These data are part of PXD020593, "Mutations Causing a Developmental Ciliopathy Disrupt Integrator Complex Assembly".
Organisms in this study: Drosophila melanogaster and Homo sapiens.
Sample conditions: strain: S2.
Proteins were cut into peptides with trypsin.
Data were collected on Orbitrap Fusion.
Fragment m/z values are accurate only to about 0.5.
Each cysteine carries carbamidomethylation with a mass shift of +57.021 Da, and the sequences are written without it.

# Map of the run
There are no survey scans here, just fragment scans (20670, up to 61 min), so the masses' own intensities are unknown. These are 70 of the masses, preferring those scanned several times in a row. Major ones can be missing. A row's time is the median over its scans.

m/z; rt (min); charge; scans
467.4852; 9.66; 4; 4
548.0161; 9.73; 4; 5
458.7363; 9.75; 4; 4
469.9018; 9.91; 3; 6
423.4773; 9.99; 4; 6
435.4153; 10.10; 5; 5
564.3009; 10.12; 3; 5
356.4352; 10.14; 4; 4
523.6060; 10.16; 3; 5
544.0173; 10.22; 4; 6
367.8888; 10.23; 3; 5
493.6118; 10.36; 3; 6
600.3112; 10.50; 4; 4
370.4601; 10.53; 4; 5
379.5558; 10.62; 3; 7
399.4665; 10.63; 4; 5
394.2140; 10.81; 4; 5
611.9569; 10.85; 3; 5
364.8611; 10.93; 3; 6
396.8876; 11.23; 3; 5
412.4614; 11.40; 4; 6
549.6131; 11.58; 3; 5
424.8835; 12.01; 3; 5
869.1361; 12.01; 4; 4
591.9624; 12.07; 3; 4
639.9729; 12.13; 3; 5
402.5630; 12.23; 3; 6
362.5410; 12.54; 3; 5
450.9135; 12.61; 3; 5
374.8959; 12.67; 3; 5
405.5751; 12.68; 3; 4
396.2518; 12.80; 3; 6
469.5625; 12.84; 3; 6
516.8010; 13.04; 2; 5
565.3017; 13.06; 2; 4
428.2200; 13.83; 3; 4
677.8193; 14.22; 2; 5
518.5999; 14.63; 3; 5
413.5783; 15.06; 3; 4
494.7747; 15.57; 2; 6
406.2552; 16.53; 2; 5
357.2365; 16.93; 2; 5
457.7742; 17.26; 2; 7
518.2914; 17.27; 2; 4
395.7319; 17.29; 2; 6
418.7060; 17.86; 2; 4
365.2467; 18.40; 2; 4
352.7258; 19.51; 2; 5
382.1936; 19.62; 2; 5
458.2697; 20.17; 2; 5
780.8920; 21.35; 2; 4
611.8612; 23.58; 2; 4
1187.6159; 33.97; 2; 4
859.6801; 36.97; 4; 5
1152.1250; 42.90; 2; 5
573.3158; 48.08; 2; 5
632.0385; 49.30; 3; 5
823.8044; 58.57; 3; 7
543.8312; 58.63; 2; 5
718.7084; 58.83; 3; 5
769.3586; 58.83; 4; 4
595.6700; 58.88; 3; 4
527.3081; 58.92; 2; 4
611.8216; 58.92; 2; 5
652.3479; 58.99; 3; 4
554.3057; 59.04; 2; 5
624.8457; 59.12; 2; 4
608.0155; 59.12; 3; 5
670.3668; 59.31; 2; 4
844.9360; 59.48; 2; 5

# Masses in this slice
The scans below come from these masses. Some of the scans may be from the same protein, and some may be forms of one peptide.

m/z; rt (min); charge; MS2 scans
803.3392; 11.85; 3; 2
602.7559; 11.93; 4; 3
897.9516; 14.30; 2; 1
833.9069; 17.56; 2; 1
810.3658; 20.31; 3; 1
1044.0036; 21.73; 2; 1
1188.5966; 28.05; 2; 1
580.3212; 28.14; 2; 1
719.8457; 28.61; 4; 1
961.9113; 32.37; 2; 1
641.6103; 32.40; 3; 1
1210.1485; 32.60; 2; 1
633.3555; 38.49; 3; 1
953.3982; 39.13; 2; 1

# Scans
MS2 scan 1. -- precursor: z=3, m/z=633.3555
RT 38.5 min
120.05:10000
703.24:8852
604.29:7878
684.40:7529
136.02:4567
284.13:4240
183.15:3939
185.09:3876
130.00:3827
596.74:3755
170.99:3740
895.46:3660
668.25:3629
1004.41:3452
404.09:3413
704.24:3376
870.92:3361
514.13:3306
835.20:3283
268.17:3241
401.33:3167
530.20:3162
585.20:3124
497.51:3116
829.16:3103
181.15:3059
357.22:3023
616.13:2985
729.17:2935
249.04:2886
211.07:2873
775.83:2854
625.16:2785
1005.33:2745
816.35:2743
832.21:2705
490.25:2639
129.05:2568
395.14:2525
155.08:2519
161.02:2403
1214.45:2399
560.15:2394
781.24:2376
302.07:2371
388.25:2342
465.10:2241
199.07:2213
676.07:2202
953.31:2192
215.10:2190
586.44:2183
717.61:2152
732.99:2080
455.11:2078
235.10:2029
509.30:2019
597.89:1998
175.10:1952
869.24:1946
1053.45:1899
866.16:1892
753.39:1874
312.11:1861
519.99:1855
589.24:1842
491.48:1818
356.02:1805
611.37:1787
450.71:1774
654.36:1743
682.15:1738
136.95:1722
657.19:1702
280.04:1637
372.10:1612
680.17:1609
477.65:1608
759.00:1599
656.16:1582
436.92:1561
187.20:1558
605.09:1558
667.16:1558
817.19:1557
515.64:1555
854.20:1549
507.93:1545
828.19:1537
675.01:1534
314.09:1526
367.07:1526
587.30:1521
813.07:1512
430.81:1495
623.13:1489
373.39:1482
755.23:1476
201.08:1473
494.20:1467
Marked peaks: 175.10: y1 +R, 490.25: y3 +WE, 604.29: y4 +N, 703.24: y5 +V, 816.35: y6 +L, 1004.41: y8 +ST, 1214.45: y10 +PL, 657.19: y11^2 +V, 155.08: b2 +GP, 302.07: b3 +F, 514.13: b5 +LV, 585.20: b6 +A, 684.40: b7 +V, 781.24: b8 +P, 120.05: immonium F, 704.24: y5 13C, 817.19: y6 13C, 1005.33: y8 13C
Match: GPFLVAVPLSTLVNWER
Est. probability: 99%
Other contenders: none found
Source protein: Chromodomain-helicase-DNA-binding protein Mi-2 homolog (Mi-2, O97159)

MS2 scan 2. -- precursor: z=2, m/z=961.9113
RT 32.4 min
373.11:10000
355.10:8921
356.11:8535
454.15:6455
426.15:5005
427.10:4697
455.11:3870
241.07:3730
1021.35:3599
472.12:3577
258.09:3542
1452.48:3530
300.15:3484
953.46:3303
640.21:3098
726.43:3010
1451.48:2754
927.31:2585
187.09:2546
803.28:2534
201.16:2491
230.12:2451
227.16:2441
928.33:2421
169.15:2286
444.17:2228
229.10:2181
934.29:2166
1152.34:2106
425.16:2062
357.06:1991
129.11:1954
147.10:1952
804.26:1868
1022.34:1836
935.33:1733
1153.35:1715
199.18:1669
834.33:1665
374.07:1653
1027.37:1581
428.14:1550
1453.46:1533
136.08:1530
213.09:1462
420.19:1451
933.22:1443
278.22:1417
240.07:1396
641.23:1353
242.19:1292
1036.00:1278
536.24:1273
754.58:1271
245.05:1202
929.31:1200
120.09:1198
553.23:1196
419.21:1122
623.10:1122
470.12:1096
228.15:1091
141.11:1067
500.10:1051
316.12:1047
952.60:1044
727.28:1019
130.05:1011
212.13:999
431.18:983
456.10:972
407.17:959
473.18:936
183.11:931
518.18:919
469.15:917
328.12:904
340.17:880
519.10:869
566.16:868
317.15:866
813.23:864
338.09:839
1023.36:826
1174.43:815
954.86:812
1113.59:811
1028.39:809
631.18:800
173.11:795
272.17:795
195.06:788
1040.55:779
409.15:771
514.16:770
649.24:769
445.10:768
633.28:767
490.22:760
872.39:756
Marked peaks: 147.10: y1 +K, 278.22: y2 +M, 425.16: y3 +F, 553.23: y4 +Q, 803.28: y6 +YS, 934.29: y7 +M, 1021.35: y8 +S, 1152.34: y9 +M, 1451.48: y12 +PAM, 726.43: y12^2, 258.09: b2 +QE, 373.11: b3 +D, 472.12: b4 +V, 129.11: y1-H2O, 407.17: y3-H2O, 633.28: y10-H2O^2, 240.07: b2-H2O, 241.07: b2-NH3, 355.10: b3-H2O, 454.15: b4-H2O, 623.10: b6-NH3, 230.12: a2, 444.17: a4, 640.21: y5 or b6, 120.09: immonium F, 136.08: immonium Y, 374.07: b3 13C, 473.18: b4 13C, 1022.34: y8 13C, 1153.35: y9 13C
Match: QEDVPAMMSMYSQFMK
Est. probability: 99%
Other contenders: none found
Source protein: Signal recognition particle 14 kDa protein (Srp14-RB, C7LAA2)

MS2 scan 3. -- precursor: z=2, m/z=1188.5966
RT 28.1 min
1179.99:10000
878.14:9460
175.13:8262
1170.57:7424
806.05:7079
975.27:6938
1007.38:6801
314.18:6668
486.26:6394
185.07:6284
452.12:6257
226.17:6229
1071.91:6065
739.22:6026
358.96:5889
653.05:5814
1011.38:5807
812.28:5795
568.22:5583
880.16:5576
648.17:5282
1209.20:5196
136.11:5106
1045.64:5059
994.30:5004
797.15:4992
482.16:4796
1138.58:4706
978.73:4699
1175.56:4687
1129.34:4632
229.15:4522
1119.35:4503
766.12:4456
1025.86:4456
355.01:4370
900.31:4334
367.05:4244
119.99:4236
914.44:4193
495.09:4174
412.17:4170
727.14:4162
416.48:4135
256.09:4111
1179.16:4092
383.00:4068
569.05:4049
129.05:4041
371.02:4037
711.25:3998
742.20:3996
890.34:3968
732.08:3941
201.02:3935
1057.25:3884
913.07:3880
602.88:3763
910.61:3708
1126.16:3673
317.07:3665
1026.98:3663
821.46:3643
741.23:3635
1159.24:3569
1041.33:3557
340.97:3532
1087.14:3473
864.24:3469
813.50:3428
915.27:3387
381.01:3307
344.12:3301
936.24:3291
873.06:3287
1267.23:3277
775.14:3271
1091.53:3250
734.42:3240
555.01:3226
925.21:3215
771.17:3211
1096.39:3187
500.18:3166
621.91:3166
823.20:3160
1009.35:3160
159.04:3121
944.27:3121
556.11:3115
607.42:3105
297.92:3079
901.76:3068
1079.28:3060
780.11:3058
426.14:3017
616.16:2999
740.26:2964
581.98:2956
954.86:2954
Marked peaks: -
Match: none found

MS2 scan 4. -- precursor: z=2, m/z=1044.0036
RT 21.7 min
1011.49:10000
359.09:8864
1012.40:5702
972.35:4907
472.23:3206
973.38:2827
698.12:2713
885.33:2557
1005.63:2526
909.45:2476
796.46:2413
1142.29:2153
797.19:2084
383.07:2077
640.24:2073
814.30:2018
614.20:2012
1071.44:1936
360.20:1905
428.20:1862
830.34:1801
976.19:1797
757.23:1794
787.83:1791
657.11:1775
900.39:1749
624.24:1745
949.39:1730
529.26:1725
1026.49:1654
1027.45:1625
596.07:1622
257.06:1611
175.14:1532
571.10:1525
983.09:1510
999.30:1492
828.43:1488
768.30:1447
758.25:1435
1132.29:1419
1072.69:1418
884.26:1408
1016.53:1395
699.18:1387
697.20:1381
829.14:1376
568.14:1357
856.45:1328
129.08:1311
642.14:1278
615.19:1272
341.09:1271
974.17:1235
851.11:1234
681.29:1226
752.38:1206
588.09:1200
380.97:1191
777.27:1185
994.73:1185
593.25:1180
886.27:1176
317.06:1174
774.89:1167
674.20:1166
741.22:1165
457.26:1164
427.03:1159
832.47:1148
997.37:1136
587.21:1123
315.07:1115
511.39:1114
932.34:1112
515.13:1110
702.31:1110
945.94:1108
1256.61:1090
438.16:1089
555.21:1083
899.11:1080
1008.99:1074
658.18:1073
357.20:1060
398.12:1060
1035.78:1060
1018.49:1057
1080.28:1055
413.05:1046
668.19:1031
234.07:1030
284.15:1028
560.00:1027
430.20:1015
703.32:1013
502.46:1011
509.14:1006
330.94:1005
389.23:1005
Marked peaks: 359.09: y3 +PDK, 472.23: y4 +L, 587.21: y5 +D, 757.23: y7 +GL, 828.43: y8 +A, 885.33: y9 +G, 972.35: y10 +S, 1071.44: y11 +V, 1256.61: y13 +NA, 588.09: b7, 341.09: y3-H2O, 571.10: b7-NH3, 657.11: b8-H2O, 814.30: b10-NH3, 999.30: b12-NH3, 360.20: y3 13C, 886.27: y9 13C, 973.38: y10 13C
Match: SGSGANNSGVNAVSGAGLDLPDK
Est. probability: 99%
Other contenders: none found
Source protein: LD21662p (anon-WO0172774.118, Q9VSW7)

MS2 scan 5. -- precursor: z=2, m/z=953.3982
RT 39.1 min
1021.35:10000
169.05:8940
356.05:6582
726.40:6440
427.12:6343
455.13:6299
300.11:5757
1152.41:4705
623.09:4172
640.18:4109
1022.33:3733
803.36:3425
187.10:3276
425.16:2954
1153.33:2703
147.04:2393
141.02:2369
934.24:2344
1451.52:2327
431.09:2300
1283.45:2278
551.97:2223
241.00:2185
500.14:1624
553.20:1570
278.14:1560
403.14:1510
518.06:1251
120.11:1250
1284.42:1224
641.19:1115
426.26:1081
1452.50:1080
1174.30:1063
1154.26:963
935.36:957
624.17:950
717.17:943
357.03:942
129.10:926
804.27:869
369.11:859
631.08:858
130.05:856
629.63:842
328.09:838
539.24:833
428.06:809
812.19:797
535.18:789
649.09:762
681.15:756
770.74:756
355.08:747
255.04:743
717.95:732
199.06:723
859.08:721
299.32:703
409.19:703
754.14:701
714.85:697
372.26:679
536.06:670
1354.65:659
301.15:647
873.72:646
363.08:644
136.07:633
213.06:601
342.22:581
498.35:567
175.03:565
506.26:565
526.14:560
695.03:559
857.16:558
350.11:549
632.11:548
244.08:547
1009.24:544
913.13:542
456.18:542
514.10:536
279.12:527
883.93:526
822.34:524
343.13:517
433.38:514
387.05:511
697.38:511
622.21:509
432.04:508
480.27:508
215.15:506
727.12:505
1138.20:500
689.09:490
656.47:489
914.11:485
Against scan 2, this peptide measures about 17.03 Da lighter. Shared peaks include scan 2's y3, y4, y6, y7, y8, y9, y12 and y12^2. Moved by the same mass: that scan's b2 to 241.00, b3 to 356.05, b4 to 455.13.
Marked peaks: 147.04: y1 +K, 278.14: y2 +M, 425.16: y3 +F, 553.20: y4 +Q, 640.18: y5 +S, 803.36: y6 +Y, 934.24: y7 +M, 1021.35: y8 +S, 1152.41: y9 +M, 1283.45: y10 +M, 1451.52: y12 +PA, 726.40: y12^2, 241.00: b2 +(pyro)-QE, 356.05: b3 +D, 455.13: b4 +V, 623.09: b6 +PA, 754.14: b7 +M, 129.10: y1-H2O, 622.21: y5-H2O, 213.06: a2, 328.09: a3, 427.12: a4, 120.11: immonium F, 136.07: immonium Y, 357.03: b3 13C, 426.26: y3 13C, 456.18: b4 13C, 624.17: b6 13C, 641.19: y5 13C, 804.27: y6 13C, 935.36: y7 13C, 1022.33: y8 13C, 1153.33: y9 13C, 1284.42: y10 13C, 1452.50: y12 13C
Match: (pyro)-QEDVPAMMSMYSQFMK
Est. probability: 99%
Other contenders: none found
Source protein: Signal recognition particle 14 kDa protein (Srp14-RB, C7LAA2)

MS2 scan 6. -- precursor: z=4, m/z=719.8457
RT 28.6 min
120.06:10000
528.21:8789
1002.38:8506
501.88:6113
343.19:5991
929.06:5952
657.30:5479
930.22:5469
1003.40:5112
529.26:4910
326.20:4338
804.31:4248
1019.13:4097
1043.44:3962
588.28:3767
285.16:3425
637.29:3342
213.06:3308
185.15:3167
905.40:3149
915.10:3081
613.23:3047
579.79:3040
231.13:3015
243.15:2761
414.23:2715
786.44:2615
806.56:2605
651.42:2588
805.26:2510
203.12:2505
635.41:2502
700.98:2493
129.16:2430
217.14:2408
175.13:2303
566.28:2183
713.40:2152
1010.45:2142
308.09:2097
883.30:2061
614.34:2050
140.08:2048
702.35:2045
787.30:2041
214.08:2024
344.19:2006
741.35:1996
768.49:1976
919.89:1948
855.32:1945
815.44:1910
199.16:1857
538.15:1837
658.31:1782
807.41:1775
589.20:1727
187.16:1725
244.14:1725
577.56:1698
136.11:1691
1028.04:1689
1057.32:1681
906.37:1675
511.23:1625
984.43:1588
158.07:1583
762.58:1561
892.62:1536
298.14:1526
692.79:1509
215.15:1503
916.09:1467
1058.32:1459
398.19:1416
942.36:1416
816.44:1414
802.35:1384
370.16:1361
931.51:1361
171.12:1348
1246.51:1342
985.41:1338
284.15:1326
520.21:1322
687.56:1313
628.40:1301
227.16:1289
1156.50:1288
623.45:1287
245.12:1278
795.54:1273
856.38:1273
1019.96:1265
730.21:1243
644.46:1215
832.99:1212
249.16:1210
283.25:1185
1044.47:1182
Marked peaks: 175.13: y1 +R, 343.19: y3 +PA, 414.23: y4 +A, 528.21: y5 +N, 657.30: y6 +E, 804.31: y7 +F, 905.40: y8 +T, 1002.38: y9 +P, 501.88: y9^2, 1246.51: y11 +PF, 892.62: y16^2, 1010.45: y18^2 +HV, 231.13: b2 +ET, 158.07: y1-NH3, 511.23: y5-NH3, 984.43: y9-H2O, 213.06: b2-H2O, 929.06: b16-H2O^2, 203.12: a2, 120.06: immonium F, 658.31: y6 13C, 805.26: y7 13C, 906.37: y8 13C, 1003.40: y9 13C
Match: ETIETPWHVGIDHDPFPTFENAPAR
Est. probability: 99%
Other contenders: none found
Source protein: Zinc finger matrin-type protein CG9776 (CG9776, Q9V468)

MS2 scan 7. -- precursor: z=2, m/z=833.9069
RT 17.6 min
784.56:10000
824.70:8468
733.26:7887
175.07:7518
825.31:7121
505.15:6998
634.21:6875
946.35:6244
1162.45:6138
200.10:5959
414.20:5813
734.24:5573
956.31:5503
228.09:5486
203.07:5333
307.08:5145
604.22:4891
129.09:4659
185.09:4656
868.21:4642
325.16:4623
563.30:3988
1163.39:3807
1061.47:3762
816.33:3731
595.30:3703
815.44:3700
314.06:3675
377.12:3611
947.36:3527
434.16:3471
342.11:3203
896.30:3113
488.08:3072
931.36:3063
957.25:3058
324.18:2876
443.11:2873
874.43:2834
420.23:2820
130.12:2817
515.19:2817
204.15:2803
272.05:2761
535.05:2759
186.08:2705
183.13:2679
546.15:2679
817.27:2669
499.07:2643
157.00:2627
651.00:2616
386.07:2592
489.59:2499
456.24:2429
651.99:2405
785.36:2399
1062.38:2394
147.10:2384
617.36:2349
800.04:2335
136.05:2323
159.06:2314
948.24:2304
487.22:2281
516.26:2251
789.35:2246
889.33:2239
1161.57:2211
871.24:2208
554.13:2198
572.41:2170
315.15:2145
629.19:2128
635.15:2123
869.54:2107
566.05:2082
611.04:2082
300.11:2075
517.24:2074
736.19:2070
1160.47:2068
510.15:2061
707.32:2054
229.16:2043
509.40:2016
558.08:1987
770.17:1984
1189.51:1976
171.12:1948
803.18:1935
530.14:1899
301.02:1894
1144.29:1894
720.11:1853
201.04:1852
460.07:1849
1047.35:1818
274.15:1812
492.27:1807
Marked peaks: 175.07: y1 +R, 377.12: y3 +TT, 492.27: y4 +D, 563.30: y5 +A, 634.21: y6 +A, 733.26: y7 +V, 889.33: y9 +GV, 946.35: y10 +G, 1061.47: y11 +D, 1162.45: y12 +T, 228.09: b2 +QV, 342.11: b3 +N, 505.15: b4 +Y, 157.00: y1-H2O, 546.15: y5-NH3, 324.18: b3-H2O, 487.22: b4-H2O, 200.10: a2, 314.06: a3, 824.70: parent-H2O^2, 136.05: immonium Y, 635.15: y6 13C, 947.36: y10 13C, 1062.38: y11 13C, 1163.39: y12 13C
Match: QVNYTDGGVVAADTTR
Est. probability: 99%
Other contenders: none found
Source protein: Chromodomain-helicase-DNA-binding protein Mi-2 homolog (Mi-2, O97159)

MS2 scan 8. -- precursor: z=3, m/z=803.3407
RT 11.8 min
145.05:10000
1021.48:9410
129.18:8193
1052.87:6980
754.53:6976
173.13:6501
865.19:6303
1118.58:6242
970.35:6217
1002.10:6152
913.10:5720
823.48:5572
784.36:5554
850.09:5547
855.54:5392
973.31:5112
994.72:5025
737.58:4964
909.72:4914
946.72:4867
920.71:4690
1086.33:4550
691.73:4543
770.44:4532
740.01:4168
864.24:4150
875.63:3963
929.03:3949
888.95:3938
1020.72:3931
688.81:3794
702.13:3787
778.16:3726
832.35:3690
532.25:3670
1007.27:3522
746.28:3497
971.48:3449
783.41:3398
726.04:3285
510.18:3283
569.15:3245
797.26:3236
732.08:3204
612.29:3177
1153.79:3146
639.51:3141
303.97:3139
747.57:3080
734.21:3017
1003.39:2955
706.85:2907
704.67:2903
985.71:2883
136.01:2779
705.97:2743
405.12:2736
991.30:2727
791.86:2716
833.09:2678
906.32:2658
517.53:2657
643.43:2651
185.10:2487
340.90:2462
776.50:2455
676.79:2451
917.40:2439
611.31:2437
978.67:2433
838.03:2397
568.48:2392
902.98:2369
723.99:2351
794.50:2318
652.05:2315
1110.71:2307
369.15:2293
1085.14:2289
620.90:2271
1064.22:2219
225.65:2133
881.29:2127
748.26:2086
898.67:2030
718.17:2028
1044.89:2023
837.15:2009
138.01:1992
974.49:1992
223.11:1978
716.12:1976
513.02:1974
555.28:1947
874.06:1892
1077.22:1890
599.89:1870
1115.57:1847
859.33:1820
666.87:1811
Marked peaks: 611.31: y9^2, 691.73: y10^2 +C, 784.36: y12^2 +GE, 864.24: y13^2 +C, 920.71: y14^2 +I, 1052.87: y16^2 +TY, 1118.58: y17^2 +M, 746.28: y17^3, 1153.79: y18^2 +A, 173.13: b2 +TA, 303.97: b3 +M, 405.12: b4 +T, 569.15: b14^3, 917.40: b15^2 +E, 991.30: b16^2 +M(ox), 145.05: a2, 136.01: immonium Y
Match: TAMTYICGECHHENEM(ox)RPR
Est. probability: 99%
Other contenders: none found
Source protein: DNA-directed RNA polymerases I, II, and III subunit RPABC4 (Polr2K, Q6IGE3)

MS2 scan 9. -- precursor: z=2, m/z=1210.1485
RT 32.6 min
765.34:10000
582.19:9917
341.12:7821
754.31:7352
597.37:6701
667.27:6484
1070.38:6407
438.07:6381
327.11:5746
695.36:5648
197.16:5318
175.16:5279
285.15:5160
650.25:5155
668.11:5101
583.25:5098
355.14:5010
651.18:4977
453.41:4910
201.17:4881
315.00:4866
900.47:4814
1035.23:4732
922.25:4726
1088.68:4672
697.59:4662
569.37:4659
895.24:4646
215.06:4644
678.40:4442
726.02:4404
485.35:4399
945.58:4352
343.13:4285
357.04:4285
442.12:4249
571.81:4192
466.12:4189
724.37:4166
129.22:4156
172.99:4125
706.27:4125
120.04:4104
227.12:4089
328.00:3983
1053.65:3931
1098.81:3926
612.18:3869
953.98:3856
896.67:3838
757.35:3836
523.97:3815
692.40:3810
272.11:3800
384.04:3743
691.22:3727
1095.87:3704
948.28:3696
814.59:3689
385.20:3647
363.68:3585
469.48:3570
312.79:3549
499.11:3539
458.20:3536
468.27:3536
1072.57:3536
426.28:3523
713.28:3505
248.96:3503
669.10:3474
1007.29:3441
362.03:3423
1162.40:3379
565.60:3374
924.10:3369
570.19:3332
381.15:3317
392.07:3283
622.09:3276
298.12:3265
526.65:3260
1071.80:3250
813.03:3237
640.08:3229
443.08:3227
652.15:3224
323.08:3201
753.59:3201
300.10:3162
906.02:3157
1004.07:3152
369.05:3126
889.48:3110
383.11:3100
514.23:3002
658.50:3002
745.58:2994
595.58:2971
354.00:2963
Marked peaks: -
Match: no reliable match

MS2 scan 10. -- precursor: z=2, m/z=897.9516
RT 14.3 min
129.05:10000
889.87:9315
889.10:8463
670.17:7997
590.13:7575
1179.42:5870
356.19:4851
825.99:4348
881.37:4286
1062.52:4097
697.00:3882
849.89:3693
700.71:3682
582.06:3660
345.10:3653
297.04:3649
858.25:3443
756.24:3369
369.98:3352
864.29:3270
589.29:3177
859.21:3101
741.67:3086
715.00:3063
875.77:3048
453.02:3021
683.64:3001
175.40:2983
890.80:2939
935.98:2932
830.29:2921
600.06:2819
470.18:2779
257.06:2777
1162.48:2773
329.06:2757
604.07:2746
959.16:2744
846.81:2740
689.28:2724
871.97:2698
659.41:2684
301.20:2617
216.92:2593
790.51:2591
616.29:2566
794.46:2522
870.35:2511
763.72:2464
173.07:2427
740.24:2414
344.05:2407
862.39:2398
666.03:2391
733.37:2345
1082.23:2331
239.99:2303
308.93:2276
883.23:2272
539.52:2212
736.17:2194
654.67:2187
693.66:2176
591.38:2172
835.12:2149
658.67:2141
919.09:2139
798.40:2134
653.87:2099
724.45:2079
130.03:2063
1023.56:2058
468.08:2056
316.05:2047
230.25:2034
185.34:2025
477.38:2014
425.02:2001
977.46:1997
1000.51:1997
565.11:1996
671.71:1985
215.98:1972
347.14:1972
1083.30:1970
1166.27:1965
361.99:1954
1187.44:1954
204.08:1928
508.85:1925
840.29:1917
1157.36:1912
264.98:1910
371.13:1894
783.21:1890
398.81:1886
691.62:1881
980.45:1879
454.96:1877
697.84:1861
Against scan 7, the neutral mass is about 128.09 Da heavier. The peaks in common include that scan's y7 and y12. Shifted by that mass: scan 7's b2 to 356.19 (b3 here), b3 to 470.18 (b4 here).
Marked peaks: 733.37: y7, 1162.48: y12, 582.06: y12^2, 257.06: b2 +KQ, 356.19: b3 +V, 470.18: b4 +N, 1062.52: b10, 239.99: b2-NH3, 616.29: b5-NH3 or y6-H2O, 889.10: parent-H2O^2
Match: KQVNYTDGGVVAADTTR
Est. probability: 90%
Other contenders: none found
Source protein: Chromodomain-helicase-DNA-binding protein Mi-2 homolog (Mi-2, O97159)

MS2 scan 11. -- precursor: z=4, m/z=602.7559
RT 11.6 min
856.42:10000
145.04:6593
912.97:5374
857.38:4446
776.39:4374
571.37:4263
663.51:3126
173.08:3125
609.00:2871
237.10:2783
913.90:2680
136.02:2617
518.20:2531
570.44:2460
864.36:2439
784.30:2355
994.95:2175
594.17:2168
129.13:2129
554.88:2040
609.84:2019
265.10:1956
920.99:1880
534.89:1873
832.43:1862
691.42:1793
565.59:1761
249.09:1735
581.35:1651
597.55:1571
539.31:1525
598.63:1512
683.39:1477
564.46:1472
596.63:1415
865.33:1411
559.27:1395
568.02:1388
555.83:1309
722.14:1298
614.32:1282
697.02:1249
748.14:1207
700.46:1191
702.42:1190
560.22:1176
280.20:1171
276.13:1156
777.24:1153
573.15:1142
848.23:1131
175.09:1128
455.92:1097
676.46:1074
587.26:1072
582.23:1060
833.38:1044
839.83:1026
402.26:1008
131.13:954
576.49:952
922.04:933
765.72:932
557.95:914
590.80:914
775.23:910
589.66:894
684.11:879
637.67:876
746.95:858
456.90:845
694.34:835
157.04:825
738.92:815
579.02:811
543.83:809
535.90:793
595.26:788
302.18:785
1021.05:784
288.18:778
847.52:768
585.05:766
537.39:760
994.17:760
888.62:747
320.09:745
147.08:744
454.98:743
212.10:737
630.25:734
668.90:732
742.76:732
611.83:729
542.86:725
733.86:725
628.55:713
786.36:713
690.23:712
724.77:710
Marked peaks: 175.09: y1 +R, 559.27: y4 +MRP, 683.39: y10^2, 748.14: y11^2 +E, 776.39: y12^2 +G, 856.42: y13^2 +C, 571.37: y13^3, 912.97: y14^2 +I, 663.51: y15^3 +Y, 173.08: b2 +TA, 320.09: b3 +M(ox), 847.52: y13-H2O^2, 302.18: b3-H2O, 145.04: a2, 136.02: immonium Y
Match: TAM(ox)TYICGECHHENEMRPR
Est. probability: 99%
Other contenders: none found
Source protein: DNA-directed RNA polymerases I, II, and III subunit RPABC4 (Polr2K, Q6IGE3)

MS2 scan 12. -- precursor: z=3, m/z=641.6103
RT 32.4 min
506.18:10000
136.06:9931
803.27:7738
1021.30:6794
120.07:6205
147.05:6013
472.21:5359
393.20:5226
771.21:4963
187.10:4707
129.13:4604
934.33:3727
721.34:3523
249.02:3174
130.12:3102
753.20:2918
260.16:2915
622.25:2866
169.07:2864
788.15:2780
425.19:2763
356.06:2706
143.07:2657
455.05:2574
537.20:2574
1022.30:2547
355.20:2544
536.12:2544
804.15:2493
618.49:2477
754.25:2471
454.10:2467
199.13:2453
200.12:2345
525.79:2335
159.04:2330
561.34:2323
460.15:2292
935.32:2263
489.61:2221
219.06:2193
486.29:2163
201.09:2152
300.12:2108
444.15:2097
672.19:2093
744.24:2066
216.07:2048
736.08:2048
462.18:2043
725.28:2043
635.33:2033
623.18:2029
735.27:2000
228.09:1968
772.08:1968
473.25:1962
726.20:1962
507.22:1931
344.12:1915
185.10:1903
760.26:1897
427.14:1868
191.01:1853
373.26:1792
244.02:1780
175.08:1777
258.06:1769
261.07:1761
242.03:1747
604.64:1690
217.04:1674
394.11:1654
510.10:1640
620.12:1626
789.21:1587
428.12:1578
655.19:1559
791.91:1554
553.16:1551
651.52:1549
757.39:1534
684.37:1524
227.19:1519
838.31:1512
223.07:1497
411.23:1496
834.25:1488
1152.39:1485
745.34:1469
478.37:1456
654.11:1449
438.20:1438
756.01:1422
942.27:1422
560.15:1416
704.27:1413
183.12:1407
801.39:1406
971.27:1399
The same neutral mass as scan 2, in a different charge state and at about the same time. The peaks in common include that scan's b4, y1, y3, y4, y6, y7, y8 and y9.
Marked peaks: 147.05: y1 +K, 425.19: y3 +FM, 553.16: y4 +Q, 803.27: y6 +YS, 934.33: y7 +M, 1021.30: y8 +S, 1152.39: y9 +M, 258.06: b2 +QE, 187.10: b3^2 +D, 472.21: b4 +V, 771.21: b7 +PAM, 356.06: b3-NH3, 454.10: b4-H2O, 753.20: b7-H2O, 971.27: b9-H2O, 444.15: a4, 622.25: b6-H2O or y5-H2O, 120.07: immonium F, 136.06: immonium Y, 473.25: b4 13C, 772.08: b7 13C, 804.15: y6 13C, 935.32: y7 13C, 1022.30: y8 13C
Match: QEDVPAMMSMYSQFMK
Est. probability: 99%
Other contenders: none found
Source protein: Signal recognition particle 14 kDa protein (Srp14-RB, C7LAA2)

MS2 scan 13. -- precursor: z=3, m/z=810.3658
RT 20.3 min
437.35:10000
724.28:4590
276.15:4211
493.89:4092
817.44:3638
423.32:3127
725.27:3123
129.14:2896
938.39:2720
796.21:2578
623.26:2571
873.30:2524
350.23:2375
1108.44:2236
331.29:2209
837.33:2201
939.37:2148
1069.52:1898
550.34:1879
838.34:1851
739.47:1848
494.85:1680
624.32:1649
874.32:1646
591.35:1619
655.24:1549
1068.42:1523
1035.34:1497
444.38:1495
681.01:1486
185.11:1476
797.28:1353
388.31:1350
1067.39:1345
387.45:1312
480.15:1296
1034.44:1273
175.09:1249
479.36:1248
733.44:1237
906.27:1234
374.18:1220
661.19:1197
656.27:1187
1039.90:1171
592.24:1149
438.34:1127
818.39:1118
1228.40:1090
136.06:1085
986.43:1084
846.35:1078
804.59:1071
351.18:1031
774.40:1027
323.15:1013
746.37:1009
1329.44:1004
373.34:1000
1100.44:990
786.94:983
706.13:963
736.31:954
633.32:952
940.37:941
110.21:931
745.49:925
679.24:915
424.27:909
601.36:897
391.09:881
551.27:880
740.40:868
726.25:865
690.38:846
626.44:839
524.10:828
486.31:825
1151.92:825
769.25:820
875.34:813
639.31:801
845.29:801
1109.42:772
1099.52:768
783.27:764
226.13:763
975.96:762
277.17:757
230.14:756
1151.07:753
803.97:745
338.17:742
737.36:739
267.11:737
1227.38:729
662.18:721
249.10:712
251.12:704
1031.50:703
Marked peaks: 175.09: y1 +R, 276.15: y2 +T, 391.09: y3 +D, 591.35: y5 +EA, 706.13: y6 +D, 906.27: y8 +SL, 1035.34: y9 +E, 769.25: y13^2, 817.44: y14^2 +P, 1069.52: y18^2, 1151.07: y19^2 +Y, 796.21: b6, 633.32: b10^2, 374.18: y3-NH3, 1100.44: b9-H2O, 804.59: parent-H2O^3, 136.06: immonium Y, 797.28: b6 13C
Match: KYDMEEPPKFEESLDEADTR
Est. probability: 99%
Other contenders: none found
Source protein: Chromodomain-helicase-DNA-binding protein Mi-2 homolog (Mi-2, O97159)

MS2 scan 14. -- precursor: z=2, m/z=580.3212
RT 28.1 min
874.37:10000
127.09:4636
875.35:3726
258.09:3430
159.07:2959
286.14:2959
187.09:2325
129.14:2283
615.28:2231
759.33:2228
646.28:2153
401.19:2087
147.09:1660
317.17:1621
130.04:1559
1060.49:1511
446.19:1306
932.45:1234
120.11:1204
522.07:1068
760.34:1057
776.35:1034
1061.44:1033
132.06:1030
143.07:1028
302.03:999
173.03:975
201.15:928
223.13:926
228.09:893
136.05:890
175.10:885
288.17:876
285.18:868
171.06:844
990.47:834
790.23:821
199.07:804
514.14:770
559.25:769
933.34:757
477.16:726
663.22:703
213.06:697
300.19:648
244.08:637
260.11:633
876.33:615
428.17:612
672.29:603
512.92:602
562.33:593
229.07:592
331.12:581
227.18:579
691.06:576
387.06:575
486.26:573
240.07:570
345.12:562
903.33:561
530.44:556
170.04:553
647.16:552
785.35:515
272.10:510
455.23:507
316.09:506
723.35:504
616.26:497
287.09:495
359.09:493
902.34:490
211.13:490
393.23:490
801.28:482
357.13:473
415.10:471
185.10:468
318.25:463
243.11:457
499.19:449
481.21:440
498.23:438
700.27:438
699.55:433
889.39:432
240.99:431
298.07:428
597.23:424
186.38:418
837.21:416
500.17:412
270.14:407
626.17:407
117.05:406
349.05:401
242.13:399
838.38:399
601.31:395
Marked peaks: 147.09: y1 +K, 260.11: y2 +I, 317.17: y3 +G, 446.19: y4 +E, 559.25: y5 +L, 646.28: y6 +S, 759.33: y7 +L, 874.37: y8 +D, 1060.49: y9 +W, 286.14: b2 +VW, 401.19: b3 +D, 514.14: b4 +L, 601.31: b5 +S, 129.14: y1-H2O, 243.11: y2-NH3, 300.19: y3-NH3, 428.17: y4-H2O, 258.09: a2, 486.26: a4, 159.07: immonium W, 647.16: y6 13C, 760.34: y7 13C, 875.35: y8 13C, 1061.44: y9 13C
Match: VWDLSLEGIK
Est. probability: 99%
Other contenders: none found
Source protein: Ribosome biogenesis protein WDR12 homolog (CG6724, Q9VKQ3)

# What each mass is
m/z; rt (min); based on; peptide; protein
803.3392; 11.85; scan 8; TAMTYICGECHHENEM(ox)RPR; Polr2K
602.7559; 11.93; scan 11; TAM(ox)TYICGECHHENEMRPR; Polr2K
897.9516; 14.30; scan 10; KQVNYTDGGVVAADTTR; Mi-2
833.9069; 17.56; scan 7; QVNYTDGGVVAADTTR; Mi-2
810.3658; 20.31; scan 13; KYDMEEPPKFEESLDEADTR; Mi-2
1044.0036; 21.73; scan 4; SGSGANNSGVNAVSGAGLDLPDK; LD21662p (Q9VSW7)
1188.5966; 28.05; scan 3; unknown; -
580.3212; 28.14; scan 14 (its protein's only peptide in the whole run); VWDLSLEGIK; CG6724 (rests on one peptide)
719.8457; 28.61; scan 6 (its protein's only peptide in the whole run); ETIETPWHVGIDHDPFPTFENAPAR; CG9776 (rests on one peptide)
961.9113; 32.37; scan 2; QEDVPAMMSMYSQFMK; Srp14-RB
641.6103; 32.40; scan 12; QEDVPAMMSMYSQFMK; Srp14-RB
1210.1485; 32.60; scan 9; unknown; -
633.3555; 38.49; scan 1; GPFLVAVPLSTLVNWER; Mi-2
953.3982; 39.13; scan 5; (pyro)-QEDVPAMMSMYSQFMK; Srp14-RB

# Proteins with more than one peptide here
- Scans 1, 7, 10 and 13: 4 peptides of Chromodomain-helicase-DNA-binding protein Mi-2 homolog (Mi-2, O97159). These scans cover residues 557-576, 780-796 and 1328-1344 of its 1982 residues.